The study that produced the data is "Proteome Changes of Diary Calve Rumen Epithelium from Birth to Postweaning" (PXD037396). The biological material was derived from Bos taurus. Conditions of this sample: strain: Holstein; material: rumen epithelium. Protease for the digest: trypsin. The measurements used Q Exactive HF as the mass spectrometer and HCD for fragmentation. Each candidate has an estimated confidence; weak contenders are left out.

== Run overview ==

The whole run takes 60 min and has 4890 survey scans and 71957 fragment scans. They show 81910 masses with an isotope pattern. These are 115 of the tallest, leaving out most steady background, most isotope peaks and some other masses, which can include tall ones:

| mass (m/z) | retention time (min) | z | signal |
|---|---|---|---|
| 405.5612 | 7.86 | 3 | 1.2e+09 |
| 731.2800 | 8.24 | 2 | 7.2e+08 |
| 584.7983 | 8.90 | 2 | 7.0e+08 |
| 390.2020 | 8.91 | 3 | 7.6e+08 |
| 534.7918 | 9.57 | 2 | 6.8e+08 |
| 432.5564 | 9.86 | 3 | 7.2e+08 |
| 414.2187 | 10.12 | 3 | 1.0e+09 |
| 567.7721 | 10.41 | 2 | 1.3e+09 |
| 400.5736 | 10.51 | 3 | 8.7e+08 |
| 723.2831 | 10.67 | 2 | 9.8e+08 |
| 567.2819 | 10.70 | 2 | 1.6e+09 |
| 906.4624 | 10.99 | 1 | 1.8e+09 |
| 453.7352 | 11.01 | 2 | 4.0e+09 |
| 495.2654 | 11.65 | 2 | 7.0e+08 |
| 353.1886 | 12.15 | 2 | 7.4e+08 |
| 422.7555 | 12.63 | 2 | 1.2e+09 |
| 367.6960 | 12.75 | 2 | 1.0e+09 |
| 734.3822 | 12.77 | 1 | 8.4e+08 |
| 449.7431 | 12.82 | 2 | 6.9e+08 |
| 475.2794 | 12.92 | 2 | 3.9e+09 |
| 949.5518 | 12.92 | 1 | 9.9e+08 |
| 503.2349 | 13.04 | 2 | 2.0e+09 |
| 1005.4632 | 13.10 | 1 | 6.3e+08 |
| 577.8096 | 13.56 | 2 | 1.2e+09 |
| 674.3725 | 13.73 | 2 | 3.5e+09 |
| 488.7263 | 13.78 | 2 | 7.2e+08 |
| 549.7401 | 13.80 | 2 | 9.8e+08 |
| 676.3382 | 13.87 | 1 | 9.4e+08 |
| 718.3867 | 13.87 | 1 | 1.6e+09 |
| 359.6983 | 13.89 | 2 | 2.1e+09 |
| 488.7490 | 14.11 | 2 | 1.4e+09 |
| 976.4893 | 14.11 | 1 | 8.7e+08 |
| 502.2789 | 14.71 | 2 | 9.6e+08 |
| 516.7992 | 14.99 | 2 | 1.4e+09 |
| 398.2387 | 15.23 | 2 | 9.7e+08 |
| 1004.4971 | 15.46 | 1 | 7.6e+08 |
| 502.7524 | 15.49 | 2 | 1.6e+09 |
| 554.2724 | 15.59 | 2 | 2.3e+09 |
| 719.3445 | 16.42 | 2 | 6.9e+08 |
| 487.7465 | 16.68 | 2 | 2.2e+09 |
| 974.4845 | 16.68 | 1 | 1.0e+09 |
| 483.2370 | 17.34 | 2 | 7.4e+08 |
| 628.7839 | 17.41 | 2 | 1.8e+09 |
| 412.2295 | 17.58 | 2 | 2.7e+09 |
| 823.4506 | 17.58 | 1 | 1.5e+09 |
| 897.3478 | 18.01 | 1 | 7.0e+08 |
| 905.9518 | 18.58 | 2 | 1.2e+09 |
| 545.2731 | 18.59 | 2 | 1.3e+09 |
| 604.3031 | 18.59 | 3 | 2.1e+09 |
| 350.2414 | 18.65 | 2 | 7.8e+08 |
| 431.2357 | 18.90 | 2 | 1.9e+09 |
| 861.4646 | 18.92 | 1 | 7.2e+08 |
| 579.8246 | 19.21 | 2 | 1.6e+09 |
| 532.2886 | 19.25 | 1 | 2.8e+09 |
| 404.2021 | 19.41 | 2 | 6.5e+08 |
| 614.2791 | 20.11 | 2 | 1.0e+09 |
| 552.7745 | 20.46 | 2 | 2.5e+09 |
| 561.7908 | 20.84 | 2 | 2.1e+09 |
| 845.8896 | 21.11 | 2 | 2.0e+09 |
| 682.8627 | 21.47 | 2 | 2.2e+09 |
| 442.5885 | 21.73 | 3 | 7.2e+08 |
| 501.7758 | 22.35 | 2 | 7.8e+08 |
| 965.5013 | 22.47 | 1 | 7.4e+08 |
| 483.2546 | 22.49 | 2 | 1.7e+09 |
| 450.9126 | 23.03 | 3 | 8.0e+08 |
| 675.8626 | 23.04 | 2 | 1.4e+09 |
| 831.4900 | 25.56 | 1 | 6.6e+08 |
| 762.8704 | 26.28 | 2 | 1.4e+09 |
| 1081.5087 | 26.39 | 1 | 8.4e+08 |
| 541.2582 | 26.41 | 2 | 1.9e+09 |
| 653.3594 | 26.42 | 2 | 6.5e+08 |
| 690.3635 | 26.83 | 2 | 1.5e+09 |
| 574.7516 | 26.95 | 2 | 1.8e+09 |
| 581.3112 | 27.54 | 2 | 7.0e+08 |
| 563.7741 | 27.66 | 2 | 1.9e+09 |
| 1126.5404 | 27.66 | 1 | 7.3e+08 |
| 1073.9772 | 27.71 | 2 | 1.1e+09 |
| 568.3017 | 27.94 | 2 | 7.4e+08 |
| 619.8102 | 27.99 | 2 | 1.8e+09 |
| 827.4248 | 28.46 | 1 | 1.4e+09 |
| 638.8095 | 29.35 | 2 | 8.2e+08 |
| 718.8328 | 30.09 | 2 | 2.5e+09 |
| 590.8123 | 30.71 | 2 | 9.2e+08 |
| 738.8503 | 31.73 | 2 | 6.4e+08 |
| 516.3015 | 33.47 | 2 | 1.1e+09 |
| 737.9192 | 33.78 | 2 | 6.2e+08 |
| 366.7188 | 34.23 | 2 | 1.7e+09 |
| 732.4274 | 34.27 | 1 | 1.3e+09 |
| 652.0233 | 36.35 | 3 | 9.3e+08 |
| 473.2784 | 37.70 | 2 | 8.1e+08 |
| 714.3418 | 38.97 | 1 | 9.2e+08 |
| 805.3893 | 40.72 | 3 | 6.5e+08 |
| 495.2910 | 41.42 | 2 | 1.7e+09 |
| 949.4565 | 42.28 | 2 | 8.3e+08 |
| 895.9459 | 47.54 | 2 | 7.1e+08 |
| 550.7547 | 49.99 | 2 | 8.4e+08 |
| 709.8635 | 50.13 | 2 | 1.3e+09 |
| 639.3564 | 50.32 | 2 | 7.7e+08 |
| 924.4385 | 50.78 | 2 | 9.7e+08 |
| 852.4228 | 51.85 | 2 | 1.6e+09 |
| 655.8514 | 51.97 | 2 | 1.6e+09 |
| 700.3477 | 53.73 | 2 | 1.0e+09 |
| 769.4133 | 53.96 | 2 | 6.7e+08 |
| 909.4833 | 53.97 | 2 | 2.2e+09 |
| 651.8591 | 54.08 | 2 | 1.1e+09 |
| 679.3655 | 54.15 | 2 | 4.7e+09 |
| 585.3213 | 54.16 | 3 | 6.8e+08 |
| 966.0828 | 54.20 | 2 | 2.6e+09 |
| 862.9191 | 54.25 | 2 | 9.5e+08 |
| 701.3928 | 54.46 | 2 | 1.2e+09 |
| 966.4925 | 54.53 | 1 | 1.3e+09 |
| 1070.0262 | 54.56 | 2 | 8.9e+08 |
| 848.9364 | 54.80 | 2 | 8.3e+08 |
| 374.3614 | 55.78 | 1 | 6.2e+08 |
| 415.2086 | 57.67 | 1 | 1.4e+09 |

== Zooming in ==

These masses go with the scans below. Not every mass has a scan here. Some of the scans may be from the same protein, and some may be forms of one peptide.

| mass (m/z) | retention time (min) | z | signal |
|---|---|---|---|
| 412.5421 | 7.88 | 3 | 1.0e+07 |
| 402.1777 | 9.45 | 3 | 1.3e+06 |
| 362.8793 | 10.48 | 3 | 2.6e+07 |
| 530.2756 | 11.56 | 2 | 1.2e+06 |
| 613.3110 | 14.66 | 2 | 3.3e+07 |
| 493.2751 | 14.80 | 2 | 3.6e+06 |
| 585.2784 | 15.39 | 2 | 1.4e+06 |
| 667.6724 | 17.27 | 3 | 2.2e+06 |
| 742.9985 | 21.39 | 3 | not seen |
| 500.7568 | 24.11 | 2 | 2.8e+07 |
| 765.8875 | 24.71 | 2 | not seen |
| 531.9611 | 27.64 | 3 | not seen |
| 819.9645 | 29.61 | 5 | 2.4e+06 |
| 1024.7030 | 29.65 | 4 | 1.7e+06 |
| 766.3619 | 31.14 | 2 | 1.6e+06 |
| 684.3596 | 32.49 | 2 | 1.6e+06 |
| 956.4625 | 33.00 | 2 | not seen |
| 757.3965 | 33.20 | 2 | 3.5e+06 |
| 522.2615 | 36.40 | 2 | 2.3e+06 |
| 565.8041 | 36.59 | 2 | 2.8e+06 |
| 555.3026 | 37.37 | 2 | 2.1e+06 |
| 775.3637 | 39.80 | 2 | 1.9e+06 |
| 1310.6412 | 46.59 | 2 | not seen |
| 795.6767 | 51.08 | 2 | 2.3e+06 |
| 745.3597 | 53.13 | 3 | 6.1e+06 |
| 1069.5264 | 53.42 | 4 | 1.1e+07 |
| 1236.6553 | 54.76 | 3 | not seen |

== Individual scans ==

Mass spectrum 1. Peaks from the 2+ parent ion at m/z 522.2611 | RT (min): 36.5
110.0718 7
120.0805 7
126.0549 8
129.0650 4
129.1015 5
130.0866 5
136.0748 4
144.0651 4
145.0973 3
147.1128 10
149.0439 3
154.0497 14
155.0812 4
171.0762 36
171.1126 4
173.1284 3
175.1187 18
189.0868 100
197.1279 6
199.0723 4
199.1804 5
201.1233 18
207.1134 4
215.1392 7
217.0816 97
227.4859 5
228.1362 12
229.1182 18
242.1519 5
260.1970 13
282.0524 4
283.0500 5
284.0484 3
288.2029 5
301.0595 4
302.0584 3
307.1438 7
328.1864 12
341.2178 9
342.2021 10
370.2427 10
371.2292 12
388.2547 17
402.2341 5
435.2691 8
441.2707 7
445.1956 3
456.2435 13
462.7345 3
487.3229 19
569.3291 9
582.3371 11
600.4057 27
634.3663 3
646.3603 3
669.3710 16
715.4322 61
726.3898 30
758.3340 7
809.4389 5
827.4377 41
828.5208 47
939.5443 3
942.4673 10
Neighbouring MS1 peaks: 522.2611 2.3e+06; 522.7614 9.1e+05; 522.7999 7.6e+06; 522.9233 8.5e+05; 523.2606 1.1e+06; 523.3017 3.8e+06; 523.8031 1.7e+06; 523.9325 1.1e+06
Peak assignments: a2 = 189.0868, b2 = 217.0816, y7 = 827.4377, y6 = 726.3898, y1 = 175.1187, y5 = 669.3710, y4 = 582.3371, y8 = 942.4673, y3 = 435.2691, Imm-F = 120.0805, y2 = 288.2029, b2-H2O = 199.0723, y8-H2O++ = 462.7345
Peptide matches:
* TDTGSFFIR (very high)

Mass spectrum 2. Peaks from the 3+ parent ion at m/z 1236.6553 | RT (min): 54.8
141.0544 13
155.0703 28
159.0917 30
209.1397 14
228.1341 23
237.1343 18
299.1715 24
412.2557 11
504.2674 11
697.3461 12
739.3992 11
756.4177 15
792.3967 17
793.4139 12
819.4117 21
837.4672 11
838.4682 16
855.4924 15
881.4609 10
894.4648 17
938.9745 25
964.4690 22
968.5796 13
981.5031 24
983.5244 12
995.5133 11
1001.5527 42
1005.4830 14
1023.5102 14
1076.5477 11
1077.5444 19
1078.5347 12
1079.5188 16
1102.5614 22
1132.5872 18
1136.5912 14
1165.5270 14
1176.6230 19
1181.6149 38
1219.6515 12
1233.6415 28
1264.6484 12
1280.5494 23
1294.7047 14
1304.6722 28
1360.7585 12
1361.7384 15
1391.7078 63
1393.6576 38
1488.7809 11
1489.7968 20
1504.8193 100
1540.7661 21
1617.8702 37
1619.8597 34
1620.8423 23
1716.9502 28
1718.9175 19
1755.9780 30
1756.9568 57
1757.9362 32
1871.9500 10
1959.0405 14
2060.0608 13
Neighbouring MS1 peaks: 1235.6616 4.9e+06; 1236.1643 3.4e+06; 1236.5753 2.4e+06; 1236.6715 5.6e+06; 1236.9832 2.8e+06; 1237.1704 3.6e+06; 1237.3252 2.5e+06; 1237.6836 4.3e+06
Peak assignments: y14 = 1504.8193, y11 = 1181.6149, y15 = 1619.8597, b19++ = 938.9745, y9 = 981.5031, internal GVA = 228.1341, b22++ = 1102.5614, b10 = 964.4690, y10-NH3 = 1077.5444, y16 = 1718.9175, b2 = 237.1343, y8 = 894.4648, b8 = 792.3967, b11 = 1079.5188, y12 = 1294.7047, a2 = 209.1397, b20++ = 995.5133, b18++ = 881.4609
Peptide matches:
* HVGDLGNVTADKN(+0.98)GVAIVDIVDPLISLSGEYSIIGR (moderate)

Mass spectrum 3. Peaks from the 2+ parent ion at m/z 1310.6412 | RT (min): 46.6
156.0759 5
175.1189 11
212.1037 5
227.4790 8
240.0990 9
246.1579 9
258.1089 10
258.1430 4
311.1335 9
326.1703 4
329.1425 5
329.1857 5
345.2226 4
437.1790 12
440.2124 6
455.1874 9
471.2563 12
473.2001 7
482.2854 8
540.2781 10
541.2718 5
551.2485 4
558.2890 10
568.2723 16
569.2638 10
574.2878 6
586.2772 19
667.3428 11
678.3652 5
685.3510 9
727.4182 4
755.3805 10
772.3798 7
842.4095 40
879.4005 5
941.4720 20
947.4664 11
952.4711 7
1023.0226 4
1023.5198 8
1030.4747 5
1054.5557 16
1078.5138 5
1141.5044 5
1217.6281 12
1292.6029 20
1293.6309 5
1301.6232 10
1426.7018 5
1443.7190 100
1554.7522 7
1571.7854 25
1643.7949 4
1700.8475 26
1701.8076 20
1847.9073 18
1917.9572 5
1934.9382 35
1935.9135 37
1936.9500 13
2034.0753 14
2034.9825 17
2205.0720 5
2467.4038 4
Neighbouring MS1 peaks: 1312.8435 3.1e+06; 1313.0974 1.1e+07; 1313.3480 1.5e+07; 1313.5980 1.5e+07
Peak assignments: y13 = 1443.7190, y8 = 842.4095, y17 = 1934.9382, y15 = 1700.8475, y14 = 1571.7854, y9 = 941.4720, b6 = 586.2772, y16 = 1847.9073, b6-H2O = 568.2723, y10 = 1054.5557, y11 = 1217.6281, y1 = 175.1189, b7-H2O = 667.3428, precursor-NH3++ = 1301.6232, a6 = 558.2890, b2 = 258.1089, y7 = 755.3805, b6-NH3 = 569.2638, b2-H2O = 240.0990, y2 = 246.1579, b7 = 685.3510, b5-H2O = 455.1874, b3-H2O = 311.1335, y4 = 482.2854, b8 = 772.3798, y14-NH3 = 1554.7522, b5 = 473.2001, b3 = 329.1425, y13-NH3 = 1426.7018, b10-H2O = 1030.4747, y3 = 345.2226, internal SGI = 258.1430
Peptide matches:
* EQASGIVSFEQPEYLVSSGEHVAR isolated at M+1 (very high)

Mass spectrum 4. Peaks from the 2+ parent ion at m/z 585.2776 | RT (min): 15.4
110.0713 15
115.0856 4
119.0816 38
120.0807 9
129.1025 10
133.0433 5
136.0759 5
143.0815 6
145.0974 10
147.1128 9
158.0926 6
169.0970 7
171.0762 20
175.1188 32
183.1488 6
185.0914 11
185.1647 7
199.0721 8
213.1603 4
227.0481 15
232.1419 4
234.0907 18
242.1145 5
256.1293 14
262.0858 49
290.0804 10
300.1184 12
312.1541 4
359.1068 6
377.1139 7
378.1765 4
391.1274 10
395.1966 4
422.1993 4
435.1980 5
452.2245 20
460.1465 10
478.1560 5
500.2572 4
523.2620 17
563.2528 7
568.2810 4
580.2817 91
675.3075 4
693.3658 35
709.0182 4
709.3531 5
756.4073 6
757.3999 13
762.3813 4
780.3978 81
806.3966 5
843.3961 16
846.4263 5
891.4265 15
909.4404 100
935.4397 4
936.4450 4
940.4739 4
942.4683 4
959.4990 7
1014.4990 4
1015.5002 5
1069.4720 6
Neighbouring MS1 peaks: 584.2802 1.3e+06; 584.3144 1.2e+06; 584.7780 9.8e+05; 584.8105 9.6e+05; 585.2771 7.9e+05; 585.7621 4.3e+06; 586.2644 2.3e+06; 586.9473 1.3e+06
Peak assignments: y1 = 175.1188, y9 = 843.3961, b3 = 256.1293, b2 = 185.0914, y1-NH3 = 158.0926, y2 = 232.1419, y7 = 675.3075, y9++ = 422.1993
Peptide matches:
* (+42.01)-AAAAPAAAGEDGR (high)

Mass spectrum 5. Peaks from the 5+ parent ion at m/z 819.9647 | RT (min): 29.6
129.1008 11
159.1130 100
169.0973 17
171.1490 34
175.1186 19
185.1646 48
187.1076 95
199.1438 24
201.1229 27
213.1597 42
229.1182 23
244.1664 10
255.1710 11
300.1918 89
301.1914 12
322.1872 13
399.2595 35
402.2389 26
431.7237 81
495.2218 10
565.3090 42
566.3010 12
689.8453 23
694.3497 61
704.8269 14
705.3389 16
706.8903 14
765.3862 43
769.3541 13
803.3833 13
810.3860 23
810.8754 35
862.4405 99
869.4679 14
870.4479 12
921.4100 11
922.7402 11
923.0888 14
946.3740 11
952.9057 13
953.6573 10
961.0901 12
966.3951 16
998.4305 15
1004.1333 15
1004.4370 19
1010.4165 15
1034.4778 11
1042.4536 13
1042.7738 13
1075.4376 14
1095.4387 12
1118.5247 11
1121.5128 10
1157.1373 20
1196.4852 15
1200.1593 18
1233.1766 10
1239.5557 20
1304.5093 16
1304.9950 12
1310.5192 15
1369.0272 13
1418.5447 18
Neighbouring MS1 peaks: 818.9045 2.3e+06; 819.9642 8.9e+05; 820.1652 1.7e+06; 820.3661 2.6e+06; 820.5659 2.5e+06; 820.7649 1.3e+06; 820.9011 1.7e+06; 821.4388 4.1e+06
Peak assignments: a2 = 159.1130, y7 = 862.4405, b2 = 187.1076, b3 = 300.1918, y7++ = 431.7237, y5 = 694.3497, internal VI-CO = 185.1646, y6 = 765.3862, internal VI = 213.1597, y4 = 565.3090, b4 = 399.2595, internal VV-CO = 171.1490, internal VE-CO = 201.1229, internal VV = 199.1438, internal VE = 229.1182, y32+++ = 1157.1373, y1 = 175.1186, y33+++ = 1200.1593, b2-H2O = 169.0973, y29+++ = 1042.4536, y27+++ = 961.0901, y9 = 1034.4778, y18++ = 921.4100, y26+++ = 922.7402, y34+++ = 1233.1766, y10 = 1121.5128
Peptide matches:
* SVIVVEDDNDEDGDDLLHHHHGSHAGSSSGDPAEYNLR (high)

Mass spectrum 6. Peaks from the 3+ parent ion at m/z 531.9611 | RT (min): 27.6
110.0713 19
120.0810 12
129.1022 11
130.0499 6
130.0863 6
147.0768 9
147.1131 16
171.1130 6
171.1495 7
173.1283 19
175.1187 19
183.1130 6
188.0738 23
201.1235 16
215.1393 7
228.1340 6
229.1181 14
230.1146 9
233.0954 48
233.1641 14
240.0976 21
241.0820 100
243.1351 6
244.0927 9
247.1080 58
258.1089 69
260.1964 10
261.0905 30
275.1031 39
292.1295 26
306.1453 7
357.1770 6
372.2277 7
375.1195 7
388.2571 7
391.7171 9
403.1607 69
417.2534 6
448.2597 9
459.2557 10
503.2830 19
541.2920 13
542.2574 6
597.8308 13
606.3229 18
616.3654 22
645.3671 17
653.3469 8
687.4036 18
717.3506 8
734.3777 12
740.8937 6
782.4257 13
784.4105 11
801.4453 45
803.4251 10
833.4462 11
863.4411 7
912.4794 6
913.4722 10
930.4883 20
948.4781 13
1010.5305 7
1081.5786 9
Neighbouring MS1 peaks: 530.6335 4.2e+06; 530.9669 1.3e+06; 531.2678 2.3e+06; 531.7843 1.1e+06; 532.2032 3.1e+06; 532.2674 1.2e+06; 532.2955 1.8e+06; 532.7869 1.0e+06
Peak assignments: y1 = 175.1187, Imm-H = 110.0713, y5 = 645.3671, y6 = 782.4257, y10++ = 597.8308, y9++ = 541.2920, y7++ = 448.2597, y6++ = 391.7171, y9 = 1081.5786, y11-NH3++ = 653.3469, y8 = 1010.5305, b2 = 171.1130, y13++ = 740.8937, y3 = 417.2534
Peptide matches:
* LGTQLADLHLDNKR (high)
Likely co-fragmented peptide: MENALDQLK (2+), giving y1 = 147.1131, y2 = 260.1964, b2 = 261.0905, y3 = 388.2571, y4 = 503.2830, y5 = 616.3654, y6 = 687.4036, y7 = 801.4453, y8 = 930.4883

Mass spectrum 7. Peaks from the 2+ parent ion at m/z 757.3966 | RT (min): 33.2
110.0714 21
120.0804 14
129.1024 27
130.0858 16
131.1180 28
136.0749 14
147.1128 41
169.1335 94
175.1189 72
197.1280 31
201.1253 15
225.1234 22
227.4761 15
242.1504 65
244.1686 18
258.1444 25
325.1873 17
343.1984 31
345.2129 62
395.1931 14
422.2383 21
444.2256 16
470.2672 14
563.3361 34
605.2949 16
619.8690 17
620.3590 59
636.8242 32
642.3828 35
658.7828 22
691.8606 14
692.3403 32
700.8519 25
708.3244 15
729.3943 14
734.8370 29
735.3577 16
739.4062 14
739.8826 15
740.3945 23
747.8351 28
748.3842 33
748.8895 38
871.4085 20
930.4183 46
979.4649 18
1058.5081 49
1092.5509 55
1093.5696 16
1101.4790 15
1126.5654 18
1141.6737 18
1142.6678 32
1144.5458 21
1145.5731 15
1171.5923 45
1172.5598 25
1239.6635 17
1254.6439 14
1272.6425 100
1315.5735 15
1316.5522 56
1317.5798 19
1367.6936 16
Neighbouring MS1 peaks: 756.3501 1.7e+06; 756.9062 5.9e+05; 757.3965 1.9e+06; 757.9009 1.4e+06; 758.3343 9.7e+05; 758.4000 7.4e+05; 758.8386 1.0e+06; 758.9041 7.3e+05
Peak assignments: y10 = 1272.6425, b2 = 242.1504, b9 = 1092.5509, y8 = 1058.5081, y7 = 930.4183, y9 = 1171.5923, y1 = 147.1128, precursor-NH3++ = 748.8895, precursor-H2O++ = 748.3842, y11-NH3++ = 692.3403, y10++ = 636.8242, b3 = 343.1984, y1-H2O = 129.1024, y2-NH3 = 258.1444, y11++ = 700.8519, b2-NH3 = 225.1234, y3 = 422.2383, b3-H2O = 325.1873, y1-NH3 = 130.0858, b11 = 1367.6936, y10-H2O = 1254.6439, Imm-F = 120.0804
Peptide matches:
* LQTLKEELDFQK and a sodium ion in place of a proton (+21.982 Da), position not fixed by the fragments (high)

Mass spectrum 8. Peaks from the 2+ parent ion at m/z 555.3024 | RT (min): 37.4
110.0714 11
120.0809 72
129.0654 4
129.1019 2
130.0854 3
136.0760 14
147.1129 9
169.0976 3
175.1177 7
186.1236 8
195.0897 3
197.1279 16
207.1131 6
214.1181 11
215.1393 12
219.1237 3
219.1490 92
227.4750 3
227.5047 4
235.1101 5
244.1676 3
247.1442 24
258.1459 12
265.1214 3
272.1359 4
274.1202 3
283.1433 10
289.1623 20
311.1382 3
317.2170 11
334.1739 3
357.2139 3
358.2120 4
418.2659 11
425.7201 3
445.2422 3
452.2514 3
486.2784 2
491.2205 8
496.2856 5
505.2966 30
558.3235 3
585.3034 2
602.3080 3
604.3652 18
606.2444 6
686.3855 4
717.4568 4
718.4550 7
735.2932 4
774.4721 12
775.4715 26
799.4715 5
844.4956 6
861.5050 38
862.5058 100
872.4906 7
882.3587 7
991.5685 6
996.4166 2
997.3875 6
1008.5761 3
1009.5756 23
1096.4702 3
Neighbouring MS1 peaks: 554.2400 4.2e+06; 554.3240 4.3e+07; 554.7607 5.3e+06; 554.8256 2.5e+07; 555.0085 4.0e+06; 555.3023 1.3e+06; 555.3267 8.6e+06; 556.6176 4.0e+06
Peak assignments: Imm-F = 120.0809, Imm-Y = 136.0760, y4-H2O++ = 214.1181, a2 = 283.1433, y1 = 147.1129, y7 = 799.4715, y6 = 686.3855, y3 = 358.2120, y5 = 558.3235, y2 = 244.1676, y1-NH3 = 130.0854, b2 = 311.1382, y4 = 445.2422, y1-H2O = 129.1019
Peptide matches:
* FYIQLSNPK (very high)

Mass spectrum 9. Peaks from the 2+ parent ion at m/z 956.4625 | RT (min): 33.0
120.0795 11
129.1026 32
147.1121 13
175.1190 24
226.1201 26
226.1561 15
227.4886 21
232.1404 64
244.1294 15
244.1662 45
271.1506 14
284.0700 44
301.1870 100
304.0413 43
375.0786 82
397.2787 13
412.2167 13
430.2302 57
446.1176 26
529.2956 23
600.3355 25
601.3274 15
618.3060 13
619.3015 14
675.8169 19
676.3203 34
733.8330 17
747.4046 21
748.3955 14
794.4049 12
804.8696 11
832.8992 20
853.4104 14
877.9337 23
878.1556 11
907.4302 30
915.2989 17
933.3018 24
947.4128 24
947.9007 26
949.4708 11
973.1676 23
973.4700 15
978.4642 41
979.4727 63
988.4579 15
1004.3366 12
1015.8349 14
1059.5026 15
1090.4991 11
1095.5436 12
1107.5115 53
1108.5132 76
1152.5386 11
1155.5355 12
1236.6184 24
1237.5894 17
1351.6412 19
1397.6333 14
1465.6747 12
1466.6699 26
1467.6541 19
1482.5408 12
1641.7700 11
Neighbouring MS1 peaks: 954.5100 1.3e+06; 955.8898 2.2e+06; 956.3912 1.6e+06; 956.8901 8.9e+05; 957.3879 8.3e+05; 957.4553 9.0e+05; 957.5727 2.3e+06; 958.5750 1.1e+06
Peak assignments: b9-NH3 = 907.4302, y1 = 175.1190, y9 = 1059.5026, y8 = 988.4579, b8 = 853.4104, b3 = 271.1506, b11 = 1152.5386, y14 = 1641.7700
Peptide matches:
* GGRPNELEAPMPSWQSR (high)

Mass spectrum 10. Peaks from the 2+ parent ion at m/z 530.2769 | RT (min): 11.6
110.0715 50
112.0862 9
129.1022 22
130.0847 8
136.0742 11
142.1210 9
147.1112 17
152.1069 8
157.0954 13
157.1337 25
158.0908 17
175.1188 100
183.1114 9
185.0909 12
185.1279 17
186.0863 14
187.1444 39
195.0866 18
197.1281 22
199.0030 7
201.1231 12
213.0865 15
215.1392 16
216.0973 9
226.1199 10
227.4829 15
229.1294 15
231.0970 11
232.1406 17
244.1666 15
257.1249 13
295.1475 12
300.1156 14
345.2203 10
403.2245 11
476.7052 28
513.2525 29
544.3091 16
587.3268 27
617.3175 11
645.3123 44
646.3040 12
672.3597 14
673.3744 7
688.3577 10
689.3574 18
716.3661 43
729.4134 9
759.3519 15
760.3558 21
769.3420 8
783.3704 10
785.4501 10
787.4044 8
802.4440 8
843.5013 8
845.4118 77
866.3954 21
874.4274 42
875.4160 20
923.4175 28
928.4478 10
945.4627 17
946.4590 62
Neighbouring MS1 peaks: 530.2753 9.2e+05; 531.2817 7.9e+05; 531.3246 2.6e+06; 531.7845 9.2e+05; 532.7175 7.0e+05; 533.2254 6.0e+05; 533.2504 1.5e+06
Peak assignments: y1 = 175.1188, y7 = 845.4118, y8 = 946.4590, y6 = 716.3661, a2 = 187.1444, y5 = 587.3268, b2-H2O = 197.1281, y1-NH3 = 158.0908, b2 = 215.1392, y8-H2O = 928.4478, y3 = 345.2203, Imm-R-NH3 = 112.0862
Peptide matches:
* LTEENQGLR (very high)

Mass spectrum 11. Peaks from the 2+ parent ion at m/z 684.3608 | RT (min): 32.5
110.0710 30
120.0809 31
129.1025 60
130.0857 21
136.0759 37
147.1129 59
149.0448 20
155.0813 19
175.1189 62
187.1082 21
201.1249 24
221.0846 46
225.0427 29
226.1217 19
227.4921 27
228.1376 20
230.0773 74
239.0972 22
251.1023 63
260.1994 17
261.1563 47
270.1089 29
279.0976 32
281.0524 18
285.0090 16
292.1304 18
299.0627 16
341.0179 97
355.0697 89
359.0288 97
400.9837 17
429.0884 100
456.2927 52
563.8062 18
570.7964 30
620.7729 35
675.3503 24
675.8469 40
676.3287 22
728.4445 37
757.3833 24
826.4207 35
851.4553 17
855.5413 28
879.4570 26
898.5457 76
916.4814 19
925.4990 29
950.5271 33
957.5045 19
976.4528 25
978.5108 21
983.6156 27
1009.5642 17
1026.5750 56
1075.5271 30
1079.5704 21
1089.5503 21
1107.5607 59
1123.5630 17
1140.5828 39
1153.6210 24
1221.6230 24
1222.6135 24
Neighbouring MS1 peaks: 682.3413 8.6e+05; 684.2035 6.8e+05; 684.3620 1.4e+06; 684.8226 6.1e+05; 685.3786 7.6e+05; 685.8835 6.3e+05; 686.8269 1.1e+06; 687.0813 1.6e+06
Peak assignments: none
Peptide matches: no reliable match

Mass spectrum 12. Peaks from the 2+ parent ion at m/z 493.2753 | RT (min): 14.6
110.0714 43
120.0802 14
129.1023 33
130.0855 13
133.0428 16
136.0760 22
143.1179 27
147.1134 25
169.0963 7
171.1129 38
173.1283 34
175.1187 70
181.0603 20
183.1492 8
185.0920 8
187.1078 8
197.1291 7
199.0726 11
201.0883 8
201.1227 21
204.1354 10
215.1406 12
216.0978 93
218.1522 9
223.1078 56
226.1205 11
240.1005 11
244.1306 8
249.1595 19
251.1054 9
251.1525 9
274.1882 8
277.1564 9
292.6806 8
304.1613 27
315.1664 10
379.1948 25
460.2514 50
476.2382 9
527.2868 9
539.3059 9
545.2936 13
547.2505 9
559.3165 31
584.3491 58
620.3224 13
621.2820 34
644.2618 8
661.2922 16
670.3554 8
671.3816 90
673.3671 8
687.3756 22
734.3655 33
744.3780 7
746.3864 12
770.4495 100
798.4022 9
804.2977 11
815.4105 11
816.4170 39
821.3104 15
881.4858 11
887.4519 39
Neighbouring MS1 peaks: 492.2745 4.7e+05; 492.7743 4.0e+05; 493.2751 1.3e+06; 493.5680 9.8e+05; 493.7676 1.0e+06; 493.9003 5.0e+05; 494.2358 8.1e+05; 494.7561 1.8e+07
Peak assignments: y7 = 770.4495, b2 = 216.0978, y6 = 671.3816, y1 = 175.1187, y5 = 584.3491, y8-NH3 = 881.4858, b2-NH3 = 199.0726, b3 = 315.1664, y5++ = 292.6806
Peptide matches:
* SQVSPQALR (very high)

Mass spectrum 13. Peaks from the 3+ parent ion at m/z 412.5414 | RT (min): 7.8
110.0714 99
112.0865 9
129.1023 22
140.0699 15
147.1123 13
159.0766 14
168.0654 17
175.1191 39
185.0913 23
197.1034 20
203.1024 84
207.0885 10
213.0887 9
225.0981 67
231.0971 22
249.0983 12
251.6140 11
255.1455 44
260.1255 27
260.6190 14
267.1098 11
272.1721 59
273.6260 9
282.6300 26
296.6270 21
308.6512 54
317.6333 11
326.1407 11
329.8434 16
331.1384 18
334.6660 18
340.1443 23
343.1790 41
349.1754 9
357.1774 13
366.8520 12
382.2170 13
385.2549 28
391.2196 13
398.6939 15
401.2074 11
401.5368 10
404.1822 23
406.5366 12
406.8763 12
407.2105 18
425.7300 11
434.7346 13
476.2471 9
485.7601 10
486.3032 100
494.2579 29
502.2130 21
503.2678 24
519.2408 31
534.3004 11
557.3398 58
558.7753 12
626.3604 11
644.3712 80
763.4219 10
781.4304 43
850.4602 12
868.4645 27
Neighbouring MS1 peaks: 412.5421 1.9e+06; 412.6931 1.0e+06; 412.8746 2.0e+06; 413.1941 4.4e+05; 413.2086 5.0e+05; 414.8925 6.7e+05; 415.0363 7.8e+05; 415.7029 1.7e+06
Peak assignments: y4 = 486.3032, Imm-H = 110.0714, a2 = 203.1024, y6 = 644.3712, internal HS = 225.0981, y2 = 272.1721, y5 = 557.3398, y2-NH3 = 255.1455, y7 = 781.4304, y1 = 175.1191, y9-H2O++ = 494.2579, y3 = 385.2549, internal SAT = 260.1255, y8 = 868.4645, y9++ = 503.2678, b6++ = 340.1443, b2 = 231.0971, b5++ = 296.6270, internal HS-CO = 197.1034, b6-H2O++ = 331.1384, internal SA = 159.0766, y8++ = 434.7346, y7++ = 391.2196, y7-H2O++ = 382.2170, precursor-H2O+++ = 406.5366, internal EH-H2O = 249.0983, y10-H2O++ = 558.7753, y8-H2O = 850.4602, internal EH = 267.1098, y8-H2O++ = 425.7300, y6-H2O = 626.3604, internal HS-H2O = 207.0885, y7-H2O = 763.4219, b2-H2O = 213.0887, Imm-R-NH3 = 112.0865
Peptide matches:
* TEHSHSATLPR (very high)

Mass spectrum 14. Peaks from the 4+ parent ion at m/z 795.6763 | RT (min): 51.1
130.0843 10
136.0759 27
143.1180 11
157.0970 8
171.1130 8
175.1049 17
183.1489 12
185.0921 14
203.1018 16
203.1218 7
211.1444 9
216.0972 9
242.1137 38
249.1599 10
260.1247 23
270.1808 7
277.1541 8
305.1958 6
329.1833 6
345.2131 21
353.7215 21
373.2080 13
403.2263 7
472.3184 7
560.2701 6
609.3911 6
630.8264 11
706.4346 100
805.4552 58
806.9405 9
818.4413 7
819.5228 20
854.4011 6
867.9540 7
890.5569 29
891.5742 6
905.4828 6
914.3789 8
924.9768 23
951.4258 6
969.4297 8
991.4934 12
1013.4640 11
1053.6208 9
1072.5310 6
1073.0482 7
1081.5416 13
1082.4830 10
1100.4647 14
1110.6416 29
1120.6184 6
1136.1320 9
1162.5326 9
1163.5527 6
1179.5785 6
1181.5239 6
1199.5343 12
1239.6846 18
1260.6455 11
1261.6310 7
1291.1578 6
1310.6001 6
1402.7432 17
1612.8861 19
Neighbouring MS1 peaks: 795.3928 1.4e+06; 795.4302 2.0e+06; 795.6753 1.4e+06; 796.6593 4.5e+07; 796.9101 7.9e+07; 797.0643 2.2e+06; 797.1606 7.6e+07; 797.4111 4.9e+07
Peak assignments: y7 = 805.4552, Imm-Y = 136.0759, b18++ = 924.9768, b27++ = 1402.7432, b21++ = 1081.5416, y7++ = 403.2263, b17++ = 867.9540, b21-H2O++ = 1072.5310, b3 = 329.1833
Peptide matches:
* ITNNVQRPGFASHAAGINPSELVPYGLSLR isolated at M+1 (low)

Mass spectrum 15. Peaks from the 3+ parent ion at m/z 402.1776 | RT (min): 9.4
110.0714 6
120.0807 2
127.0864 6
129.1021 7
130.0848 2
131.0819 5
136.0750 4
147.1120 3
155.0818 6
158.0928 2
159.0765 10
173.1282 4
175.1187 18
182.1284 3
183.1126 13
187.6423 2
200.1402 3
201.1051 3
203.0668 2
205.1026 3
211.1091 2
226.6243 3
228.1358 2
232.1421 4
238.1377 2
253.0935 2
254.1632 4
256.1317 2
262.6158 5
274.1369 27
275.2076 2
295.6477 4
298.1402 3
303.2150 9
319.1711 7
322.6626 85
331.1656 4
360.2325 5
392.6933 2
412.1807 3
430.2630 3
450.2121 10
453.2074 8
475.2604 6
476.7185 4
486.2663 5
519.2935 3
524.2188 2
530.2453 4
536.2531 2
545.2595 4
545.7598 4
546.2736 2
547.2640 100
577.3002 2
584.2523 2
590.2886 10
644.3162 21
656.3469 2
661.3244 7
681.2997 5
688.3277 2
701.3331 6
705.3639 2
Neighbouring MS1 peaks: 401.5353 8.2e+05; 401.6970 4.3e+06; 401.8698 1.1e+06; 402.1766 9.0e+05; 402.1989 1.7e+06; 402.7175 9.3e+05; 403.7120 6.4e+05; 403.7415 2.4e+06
Peak assignments: y1 = 175.1187, y3 = 453.2074, Imm-H = 110.0714, y5 = 681.2997, b4++ = 262.6158, y7++ = 476.7185, Imm-Y = 136.0750, b3++ = 205.1026, b2 = 253.0935, y1-NH3 = 158.0928, b4 = 524.2188, y8-H2O++ = 536.2531, y4 = 584.2523
Peptide matches:
* DHRDPMYDR (high)

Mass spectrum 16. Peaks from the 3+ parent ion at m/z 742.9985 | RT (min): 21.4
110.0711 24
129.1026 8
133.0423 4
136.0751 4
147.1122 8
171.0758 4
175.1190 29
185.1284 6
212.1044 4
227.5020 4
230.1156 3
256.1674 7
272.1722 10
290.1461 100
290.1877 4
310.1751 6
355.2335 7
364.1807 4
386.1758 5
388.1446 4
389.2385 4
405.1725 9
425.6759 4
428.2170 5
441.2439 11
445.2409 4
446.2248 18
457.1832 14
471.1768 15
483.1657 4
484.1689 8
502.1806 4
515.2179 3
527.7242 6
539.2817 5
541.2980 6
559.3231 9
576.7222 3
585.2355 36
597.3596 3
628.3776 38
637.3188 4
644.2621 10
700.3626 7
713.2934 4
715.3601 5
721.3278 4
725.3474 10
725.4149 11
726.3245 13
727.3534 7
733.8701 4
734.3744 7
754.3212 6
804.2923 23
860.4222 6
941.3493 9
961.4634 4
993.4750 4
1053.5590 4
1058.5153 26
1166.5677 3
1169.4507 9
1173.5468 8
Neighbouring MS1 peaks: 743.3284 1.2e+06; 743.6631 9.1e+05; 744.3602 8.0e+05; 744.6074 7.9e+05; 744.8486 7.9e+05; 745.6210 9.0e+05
Peak assignments: b9++ = 585.2355, y9 = 1058.5153, Imm-H = 110.0711, b6 = 804.2923, b7++ = 471.1768, b5 = 644.2621, b9 = 1169.4507, b7 = 941.3493, y10 = 1173.5468, y1-H2O = 129.1026, y1 = 147.1122, b13-H2O++ = 754.3212, b8++ = 527.7242, y7 = 860.4222, y2 = 310.1751, y4 = 539.2817, b3 = 386.1758, y8 = 961.4634, Imm-Y = 136.0751, Imm-C(cam) = 133.0423, b4 = 515.2179, b9-NH3++ = 576.7222
Peptide matches:
* RNDEEC(+57.02)HLDPTGTYTQYK (very high)

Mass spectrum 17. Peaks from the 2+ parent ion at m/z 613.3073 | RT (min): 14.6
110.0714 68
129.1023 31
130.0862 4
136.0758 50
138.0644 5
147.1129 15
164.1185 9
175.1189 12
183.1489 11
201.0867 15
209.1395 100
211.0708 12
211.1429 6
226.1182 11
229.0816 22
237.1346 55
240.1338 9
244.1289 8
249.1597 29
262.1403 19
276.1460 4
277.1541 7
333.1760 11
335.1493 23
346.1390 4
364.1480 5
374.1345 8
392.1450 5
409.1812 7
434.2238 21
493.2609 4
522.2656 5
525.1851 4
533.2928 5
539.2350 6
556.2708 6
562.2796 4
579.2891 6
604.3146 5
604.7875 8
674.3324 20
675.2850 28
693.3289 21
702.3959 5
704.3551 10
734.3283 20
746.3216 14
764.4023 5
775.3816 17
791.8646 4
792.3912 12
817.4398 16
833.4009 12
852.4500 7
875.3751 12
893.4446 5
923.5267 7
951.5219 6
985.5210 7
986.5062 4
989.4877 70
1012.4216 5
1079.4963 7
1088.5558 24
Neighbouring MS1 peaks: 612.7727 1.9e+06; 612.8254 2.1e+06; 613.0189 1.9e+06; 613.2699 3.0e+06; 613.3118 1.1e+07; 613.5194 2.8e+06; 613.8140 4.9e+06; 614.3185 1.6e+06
Peak assignments: a2 = 209.1395, y10 = 989.4877, Imm-H = 110.0714, b2 = 237.1346, y1-H2O = 129.1023, y11 = 1088.5558, b7 = 693.3289, y4 = 434.2238, y2 = 262.1403, y8 = 817.4398, y1 = 147.1129, b8 = 792.3912, y3 = 333.1760, y7 = 704.3551, y2-H2O = 244.1289, b4 = 409.1812, b6 = 579.2891, y5 = 533.2928, b5 = 522.2656, a8 = 764.4023, b9 = 893.4446, y1-NH3 = 130.0862, b3-H2O = 276.1460
Peptide matches:
* HVGDLGNVTADK (high)

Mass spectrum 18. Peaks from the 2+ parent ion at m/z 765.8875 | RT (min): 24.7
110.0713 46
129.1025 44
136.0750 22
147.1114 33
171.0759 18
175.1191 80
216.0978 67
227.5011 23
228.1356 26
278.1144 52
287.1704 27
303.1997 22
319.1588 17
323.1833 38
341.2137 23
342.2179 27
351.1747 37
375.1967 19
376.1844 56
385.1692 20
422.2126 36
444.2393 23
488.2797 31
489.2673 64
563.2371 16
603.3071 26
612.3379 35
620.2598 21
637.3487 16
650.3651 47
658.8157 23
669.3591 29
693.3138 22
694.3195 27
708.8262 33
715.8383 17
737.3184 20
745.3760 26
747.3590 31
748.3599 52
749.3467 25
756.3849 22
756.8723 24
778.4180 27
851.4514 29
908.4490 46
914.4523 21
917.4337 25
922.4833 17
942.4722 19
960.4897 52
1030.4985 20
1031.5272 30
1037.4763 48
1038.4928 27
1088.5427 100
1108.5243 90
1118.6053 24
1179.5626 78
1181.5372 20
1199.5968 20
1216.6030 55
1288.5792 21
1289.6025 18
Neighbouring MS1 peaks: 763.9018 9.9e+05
Peak assignments: y12 = 1088.5427, y1 = 175.1191, b3 = 216.0978, y13 = 1216.6030, y10 = 960.4897, y6 = 612.3379, y11 = 1031.5272, y7 = 669.3591, internal GAV = 228.1356, precursor-H2O++ = 756.8723, y10-H2O = 942.4722
Peptide matches:
* SGAVQGAGSFGPGSPVR (very high)

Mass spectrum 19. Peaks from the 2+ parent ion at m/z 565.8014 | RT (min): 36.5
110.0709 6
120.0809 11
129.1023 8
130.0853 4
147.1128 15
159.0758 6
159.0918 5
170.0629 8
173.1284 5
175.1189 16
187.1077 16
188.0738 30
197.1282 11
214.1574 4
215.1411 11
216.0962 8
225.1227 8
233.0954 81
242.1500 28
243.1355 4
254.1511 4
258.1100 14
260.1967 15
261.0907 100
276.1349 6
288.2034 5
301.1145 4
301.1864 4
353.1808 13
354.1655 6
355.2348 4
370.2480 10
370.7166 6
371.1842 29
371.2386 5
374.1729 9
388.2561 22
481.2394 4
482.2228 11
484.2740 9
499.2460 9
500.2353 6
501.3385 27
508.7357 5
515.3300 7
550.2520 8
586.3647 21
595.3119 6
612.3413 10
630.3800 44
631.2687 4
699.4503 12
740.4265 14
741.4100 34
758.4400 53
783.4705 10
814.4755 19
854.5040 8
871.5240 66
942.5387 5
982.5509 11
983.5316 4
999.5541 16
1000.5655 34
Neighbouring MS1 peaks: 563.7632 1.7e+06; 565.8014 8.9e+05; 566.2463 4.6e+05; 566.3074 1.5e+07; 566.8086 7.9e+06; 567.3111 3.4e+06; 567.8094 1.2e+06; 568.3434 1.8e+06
Peak assignments: y5 = 586.3647, y7 = 814.4755, y9 = 999.5541, y1 = 175.1189, y6 = 699.4503, y3-NH3 = 370.2480, y4 = 515.3300, y2 = 288.2034, y8 = 942.5387
Peptide matches:
* MGQDLAQVLR (high)

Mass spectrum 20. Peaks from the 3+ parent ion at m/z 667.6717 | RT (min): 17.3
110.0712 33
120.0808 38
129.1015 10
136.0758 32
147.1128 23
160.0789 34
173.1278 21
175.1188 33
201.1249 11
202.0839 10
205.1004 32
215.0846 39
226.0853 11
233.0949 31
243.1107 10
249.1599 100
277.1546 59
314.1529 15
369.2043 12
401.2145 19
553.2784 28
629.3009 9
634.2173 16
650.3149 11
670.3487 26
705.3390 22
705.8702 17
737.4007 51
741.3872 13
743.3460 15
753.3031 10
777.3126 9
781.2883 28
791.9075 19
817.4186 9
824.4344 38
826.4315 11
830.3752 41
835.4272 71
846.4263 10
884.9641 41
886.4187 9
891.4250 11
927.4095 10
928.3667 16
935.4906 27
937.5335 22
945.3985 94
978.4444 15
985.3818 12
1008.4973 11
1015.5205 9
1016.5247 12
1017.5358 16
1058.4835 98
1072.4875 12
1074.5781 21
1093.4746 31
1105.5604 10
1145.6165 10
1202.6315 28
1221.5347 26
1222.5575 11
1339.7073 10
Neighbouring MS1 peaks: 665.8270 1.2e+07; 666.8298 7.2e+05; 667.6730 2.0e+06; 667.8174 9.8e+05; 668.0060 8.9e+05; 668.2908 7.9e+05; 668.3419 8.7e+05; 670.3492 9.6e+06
Peak assignments: y16++ = 835.4272, y6 = 737.4007, y17++ = 884.9641, b2-H2O = 215.0846, y7 = 824.4344, Imm-H = 110.0712, y1 = 175.1188, a2 = 205.1004, b2 = 233.0949, y11 = 1202.6315, y18++ = 935.4906, y12++ = 670.3487, y8 = 937.5335, y9 = 1074.5781, y15++ = 791.9075, y13++ = 705.8702, b3-H2O = 314.1529, y14++ = 741.3872, y6++ = 369.2043, y16-H2O++ = 826.4315, y10 = 1145.6165, y12 = 1339.7073
Peptide matches:
* MTVSTAAHGAHLSPQLSHR (very high)

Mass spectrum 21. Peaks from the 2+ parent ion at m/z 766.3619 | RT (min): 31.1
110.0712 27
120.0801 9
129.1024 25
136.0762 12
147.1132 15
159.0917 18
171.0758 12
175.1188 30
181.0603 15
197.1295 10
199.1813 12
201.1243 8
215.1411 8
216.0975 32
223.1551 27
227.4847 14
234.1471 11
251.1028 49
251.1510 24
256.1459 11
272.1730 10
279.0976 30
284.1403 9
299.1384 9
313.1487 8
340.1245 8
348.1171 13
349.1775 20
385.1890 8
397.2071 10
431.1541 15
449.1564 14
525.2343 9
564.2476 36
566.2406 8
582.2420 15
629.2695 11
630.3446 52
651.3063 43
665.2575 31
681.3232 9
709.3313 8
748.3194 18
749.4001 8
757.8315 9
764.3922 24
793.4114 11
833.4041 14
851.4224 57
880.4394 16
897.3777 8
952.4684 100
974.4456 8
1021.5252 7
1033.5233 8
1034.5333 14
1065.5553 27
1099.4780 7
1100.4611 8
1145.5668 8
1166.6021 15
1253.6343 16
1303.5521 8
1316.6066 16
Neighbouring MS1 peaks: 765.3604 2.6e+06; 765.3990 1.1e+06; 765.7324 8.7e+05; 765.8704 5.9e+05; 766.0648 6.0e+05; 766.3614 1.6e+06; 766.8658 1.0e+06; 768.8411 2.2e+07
Peak assignments: y9 = 952.4684, y8 = 851.4224, a2 = 251.1028, y6 = 651.3063, b2 = 279.0976, y1 = 175.1188, y10 = 1065.5553, y7 = 764.3922, y12 = 1253.6343, y11 = 1166.6021, y8-H2O = 833.4041, b3-H2O = 348.1171, Imm-Y = 136.0762
Peptide matches:
* DYSTLTSLSSQSSR (very high)

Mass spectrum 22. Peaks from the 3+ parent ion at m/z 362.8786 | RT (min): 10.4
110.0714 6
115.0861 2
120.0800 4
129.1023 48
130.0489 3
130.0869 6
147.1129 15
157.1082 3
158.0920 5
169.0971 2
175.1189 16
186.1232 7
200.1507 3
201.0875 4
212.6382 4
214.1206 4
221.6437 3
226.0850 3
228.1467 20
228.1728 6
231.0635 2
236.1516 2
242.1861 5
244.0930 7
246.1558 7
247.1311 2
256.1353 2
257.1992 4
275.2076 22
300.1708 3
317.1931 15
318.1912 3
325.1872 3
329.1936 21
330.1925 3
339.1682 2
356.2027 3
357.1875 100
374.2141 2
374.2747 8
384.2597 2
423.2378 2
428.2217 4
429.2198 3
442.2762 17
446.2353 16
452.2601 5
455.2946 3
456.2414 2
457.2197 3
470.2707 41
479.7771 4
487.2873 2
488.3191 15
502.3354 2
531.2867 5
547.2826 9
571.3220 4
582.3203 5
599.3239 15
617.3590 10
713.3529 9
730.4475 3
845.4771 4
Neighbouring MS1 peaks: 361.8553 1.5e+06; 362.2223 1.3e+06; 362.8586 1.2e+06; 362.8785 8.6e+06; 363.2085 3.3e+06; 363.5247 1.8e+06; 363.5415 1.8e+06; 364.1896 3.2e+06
Peak assignments: y1-H2O = 129.1023, b4 = 470.2707, y2 = 275.2076, a4 = 442.2762, y1 = 147.1129, y4 = 488.3191, y5 = 617.3590, y1-NH3 = 130.0869, b4-H2O = 452.2601, y2-H2O = 257.1992, y4-NH3++ = 236.1516
Peptide matches:
* REIAEVNKK (low)
* ERAIDLNKK (very low)
More than one peptide fits the precursor and some of the fragments.

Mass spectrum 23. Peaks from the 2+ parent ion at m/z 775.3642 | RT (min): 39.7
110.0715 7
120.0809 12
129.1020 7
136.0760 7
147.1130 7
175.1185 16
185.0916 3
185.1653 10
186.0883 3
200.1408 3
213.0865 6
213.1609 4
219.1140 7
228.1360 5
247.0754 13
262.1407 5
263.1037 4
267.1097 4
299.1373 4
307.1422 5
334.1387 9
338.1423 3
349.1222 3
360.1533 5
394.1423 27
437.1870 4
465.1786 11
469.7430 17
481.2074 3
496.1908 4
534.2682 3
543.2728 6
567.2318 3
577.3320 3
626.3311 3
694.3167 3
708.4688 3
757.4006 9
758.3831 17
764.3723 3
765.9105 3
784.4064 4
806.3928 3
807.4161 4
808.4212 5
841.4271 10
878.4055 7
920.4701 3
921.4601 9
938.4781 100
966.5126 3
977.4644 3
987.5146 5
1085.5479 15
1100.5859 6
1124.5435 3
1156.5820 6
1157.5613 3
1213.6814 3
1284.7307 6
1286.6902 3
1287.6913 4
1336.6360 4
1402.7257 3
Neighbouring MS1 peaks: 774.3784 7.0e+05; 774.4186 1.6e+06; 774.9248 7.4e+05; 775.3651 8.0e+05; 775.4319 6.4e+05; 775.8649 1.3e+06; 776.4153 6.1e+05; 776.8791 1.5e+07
Peak assignments: y9 = 938.4781, b3 = 394.1423, y9++ = 469.7430, y1 = 175.1185, y10 = 1085.5479, b2 = 247.0754, Imm-F = 120.0809, b4 = 465.1786, y8 = 841.4271, internal DFA = 334.1387, y9-NH3 = 921.4601, internal FA = 219.1140, Imm-H = 110.0715, y10++ = 543.2728, y11 = 1156.5820, internal SANS = 360.1533, y7 = 784.4064, a4 = 437.1870, internal DF = 263.1037, y10-H2O++ = 534.2682, internal DFAF = 481.2074, y5 = 626.3311, internal AN = 186.0883, y9-H2O = 920.4701
Peptide matches:
* MDFAFPGSANSLHR (very high)

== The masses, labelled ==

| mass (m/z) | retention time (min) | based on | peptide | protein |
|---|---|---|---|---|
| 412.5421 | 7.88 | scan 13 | TEHSHSATLPR | ITGB4 |
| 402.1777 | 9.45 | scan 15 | DHRDPMYDR | NCOA5 |
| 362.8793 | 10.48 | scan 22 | REIAEVNKK (uncertain) | - |
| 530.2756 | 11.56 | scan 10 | LTEENQGLR | RABEP2 |
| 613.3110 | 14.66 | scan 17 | HVGDLGNVTADK | SOD1 |
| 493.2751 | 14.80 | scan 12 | SQVSPQALR | ITGB4 |
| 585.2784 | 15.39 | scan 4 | (+42.01)-AAAAPAAAGEDGR | RABEP2 |
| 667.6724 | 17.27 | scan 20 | MTVSTAAHGAHLSPQLSHR | ITGB4 |
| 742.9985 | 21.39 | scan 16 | RNDEEC(+57.02)HLDPTGTYTQYK | ITGB4 |
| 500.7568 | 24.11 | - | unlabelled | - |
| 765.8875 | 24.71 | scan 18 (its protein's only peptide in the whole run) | SGAVQGAGSFGPGSPVR | SLAIN2 (rests on one peptide) |
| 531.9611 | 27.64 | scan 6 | LGTQLADLHLDNKR | FN3KRP |
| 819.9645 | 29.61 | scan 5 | SVIVVEDDNDEDGDDLLHHHHGSHAGSSSGDPAEYNLR | LMNA |
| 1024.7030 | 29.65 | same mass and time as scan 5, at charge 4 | SVIVVEDDNDEDGDDLLHHHHGSHAGSSSGDPAEYNLR | LMNA |
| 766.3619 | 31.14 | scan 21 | DYSTLTSLSSQSSR | ITGB4 |
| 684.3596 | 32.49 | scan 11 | unlabelled | - |
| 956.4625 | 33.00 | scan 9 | GGRPNELEAPMPSWQSR | FAM98C |
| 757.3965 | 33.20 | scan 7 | LQTLKEELDFQK + a sodium ion in place of a proton (+21.982 Da) (site open) | LMNA |
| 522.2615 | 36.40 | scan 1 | TDTGSFFIR | ITGB4 |
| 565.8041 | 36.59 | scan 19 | MGQDLAQVLR | ITGB4 |
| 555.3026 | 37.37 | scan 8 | FYIQLSNPK | ITGB4 |
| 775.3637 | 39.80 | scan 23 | MDFAFPGSANSLHR | ITGB4 |
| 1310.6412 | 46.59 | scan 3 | EQASGIVSFEQPEYLVSSGEHVAR isolated at M+1 | ITGB4 |
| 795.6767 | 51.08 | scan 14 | ITNNVQRPGFASHAAGINPSELVPYGLSLR isolated at M+1 (uncertain) | ITGB4, if the peptide is right |
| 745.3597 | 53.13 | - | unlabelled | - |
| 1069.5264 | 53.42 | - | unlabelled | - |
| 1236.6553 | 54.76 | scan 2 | HVGDLGNVTADKN(+0.98)GVAIVDIVDPLISLSGEYSIIGR (uncertain) | SOD1, if the peptide is right |

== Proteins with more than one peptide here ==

- Scans 1, 3, 8, 12, 13, 16, 19, 20, 21 and 23: 10 peptides of Integrin beta (ITGB4, E1B864). These scans cover residues 99-107, 152-161, 283-300, 393-401, 987-1010, 1080-1088, 1441-1473 and 1491-1515 of its 1814 residues. Scan 14 may belong here too.
- Scans 4 and 10: 2 peptides of Rab GTPase-binding effector protein 2 (RABEP2, A4FUG8). These scans cover residues 2-14 and 378-386 of its 585 residues.
- Scans 5 and 7: 2 peptides of Prelamin-A/C (LMNA, A0AAA9SIS5). These scans cover residues 197-208 and 546-583 of its 716 residues.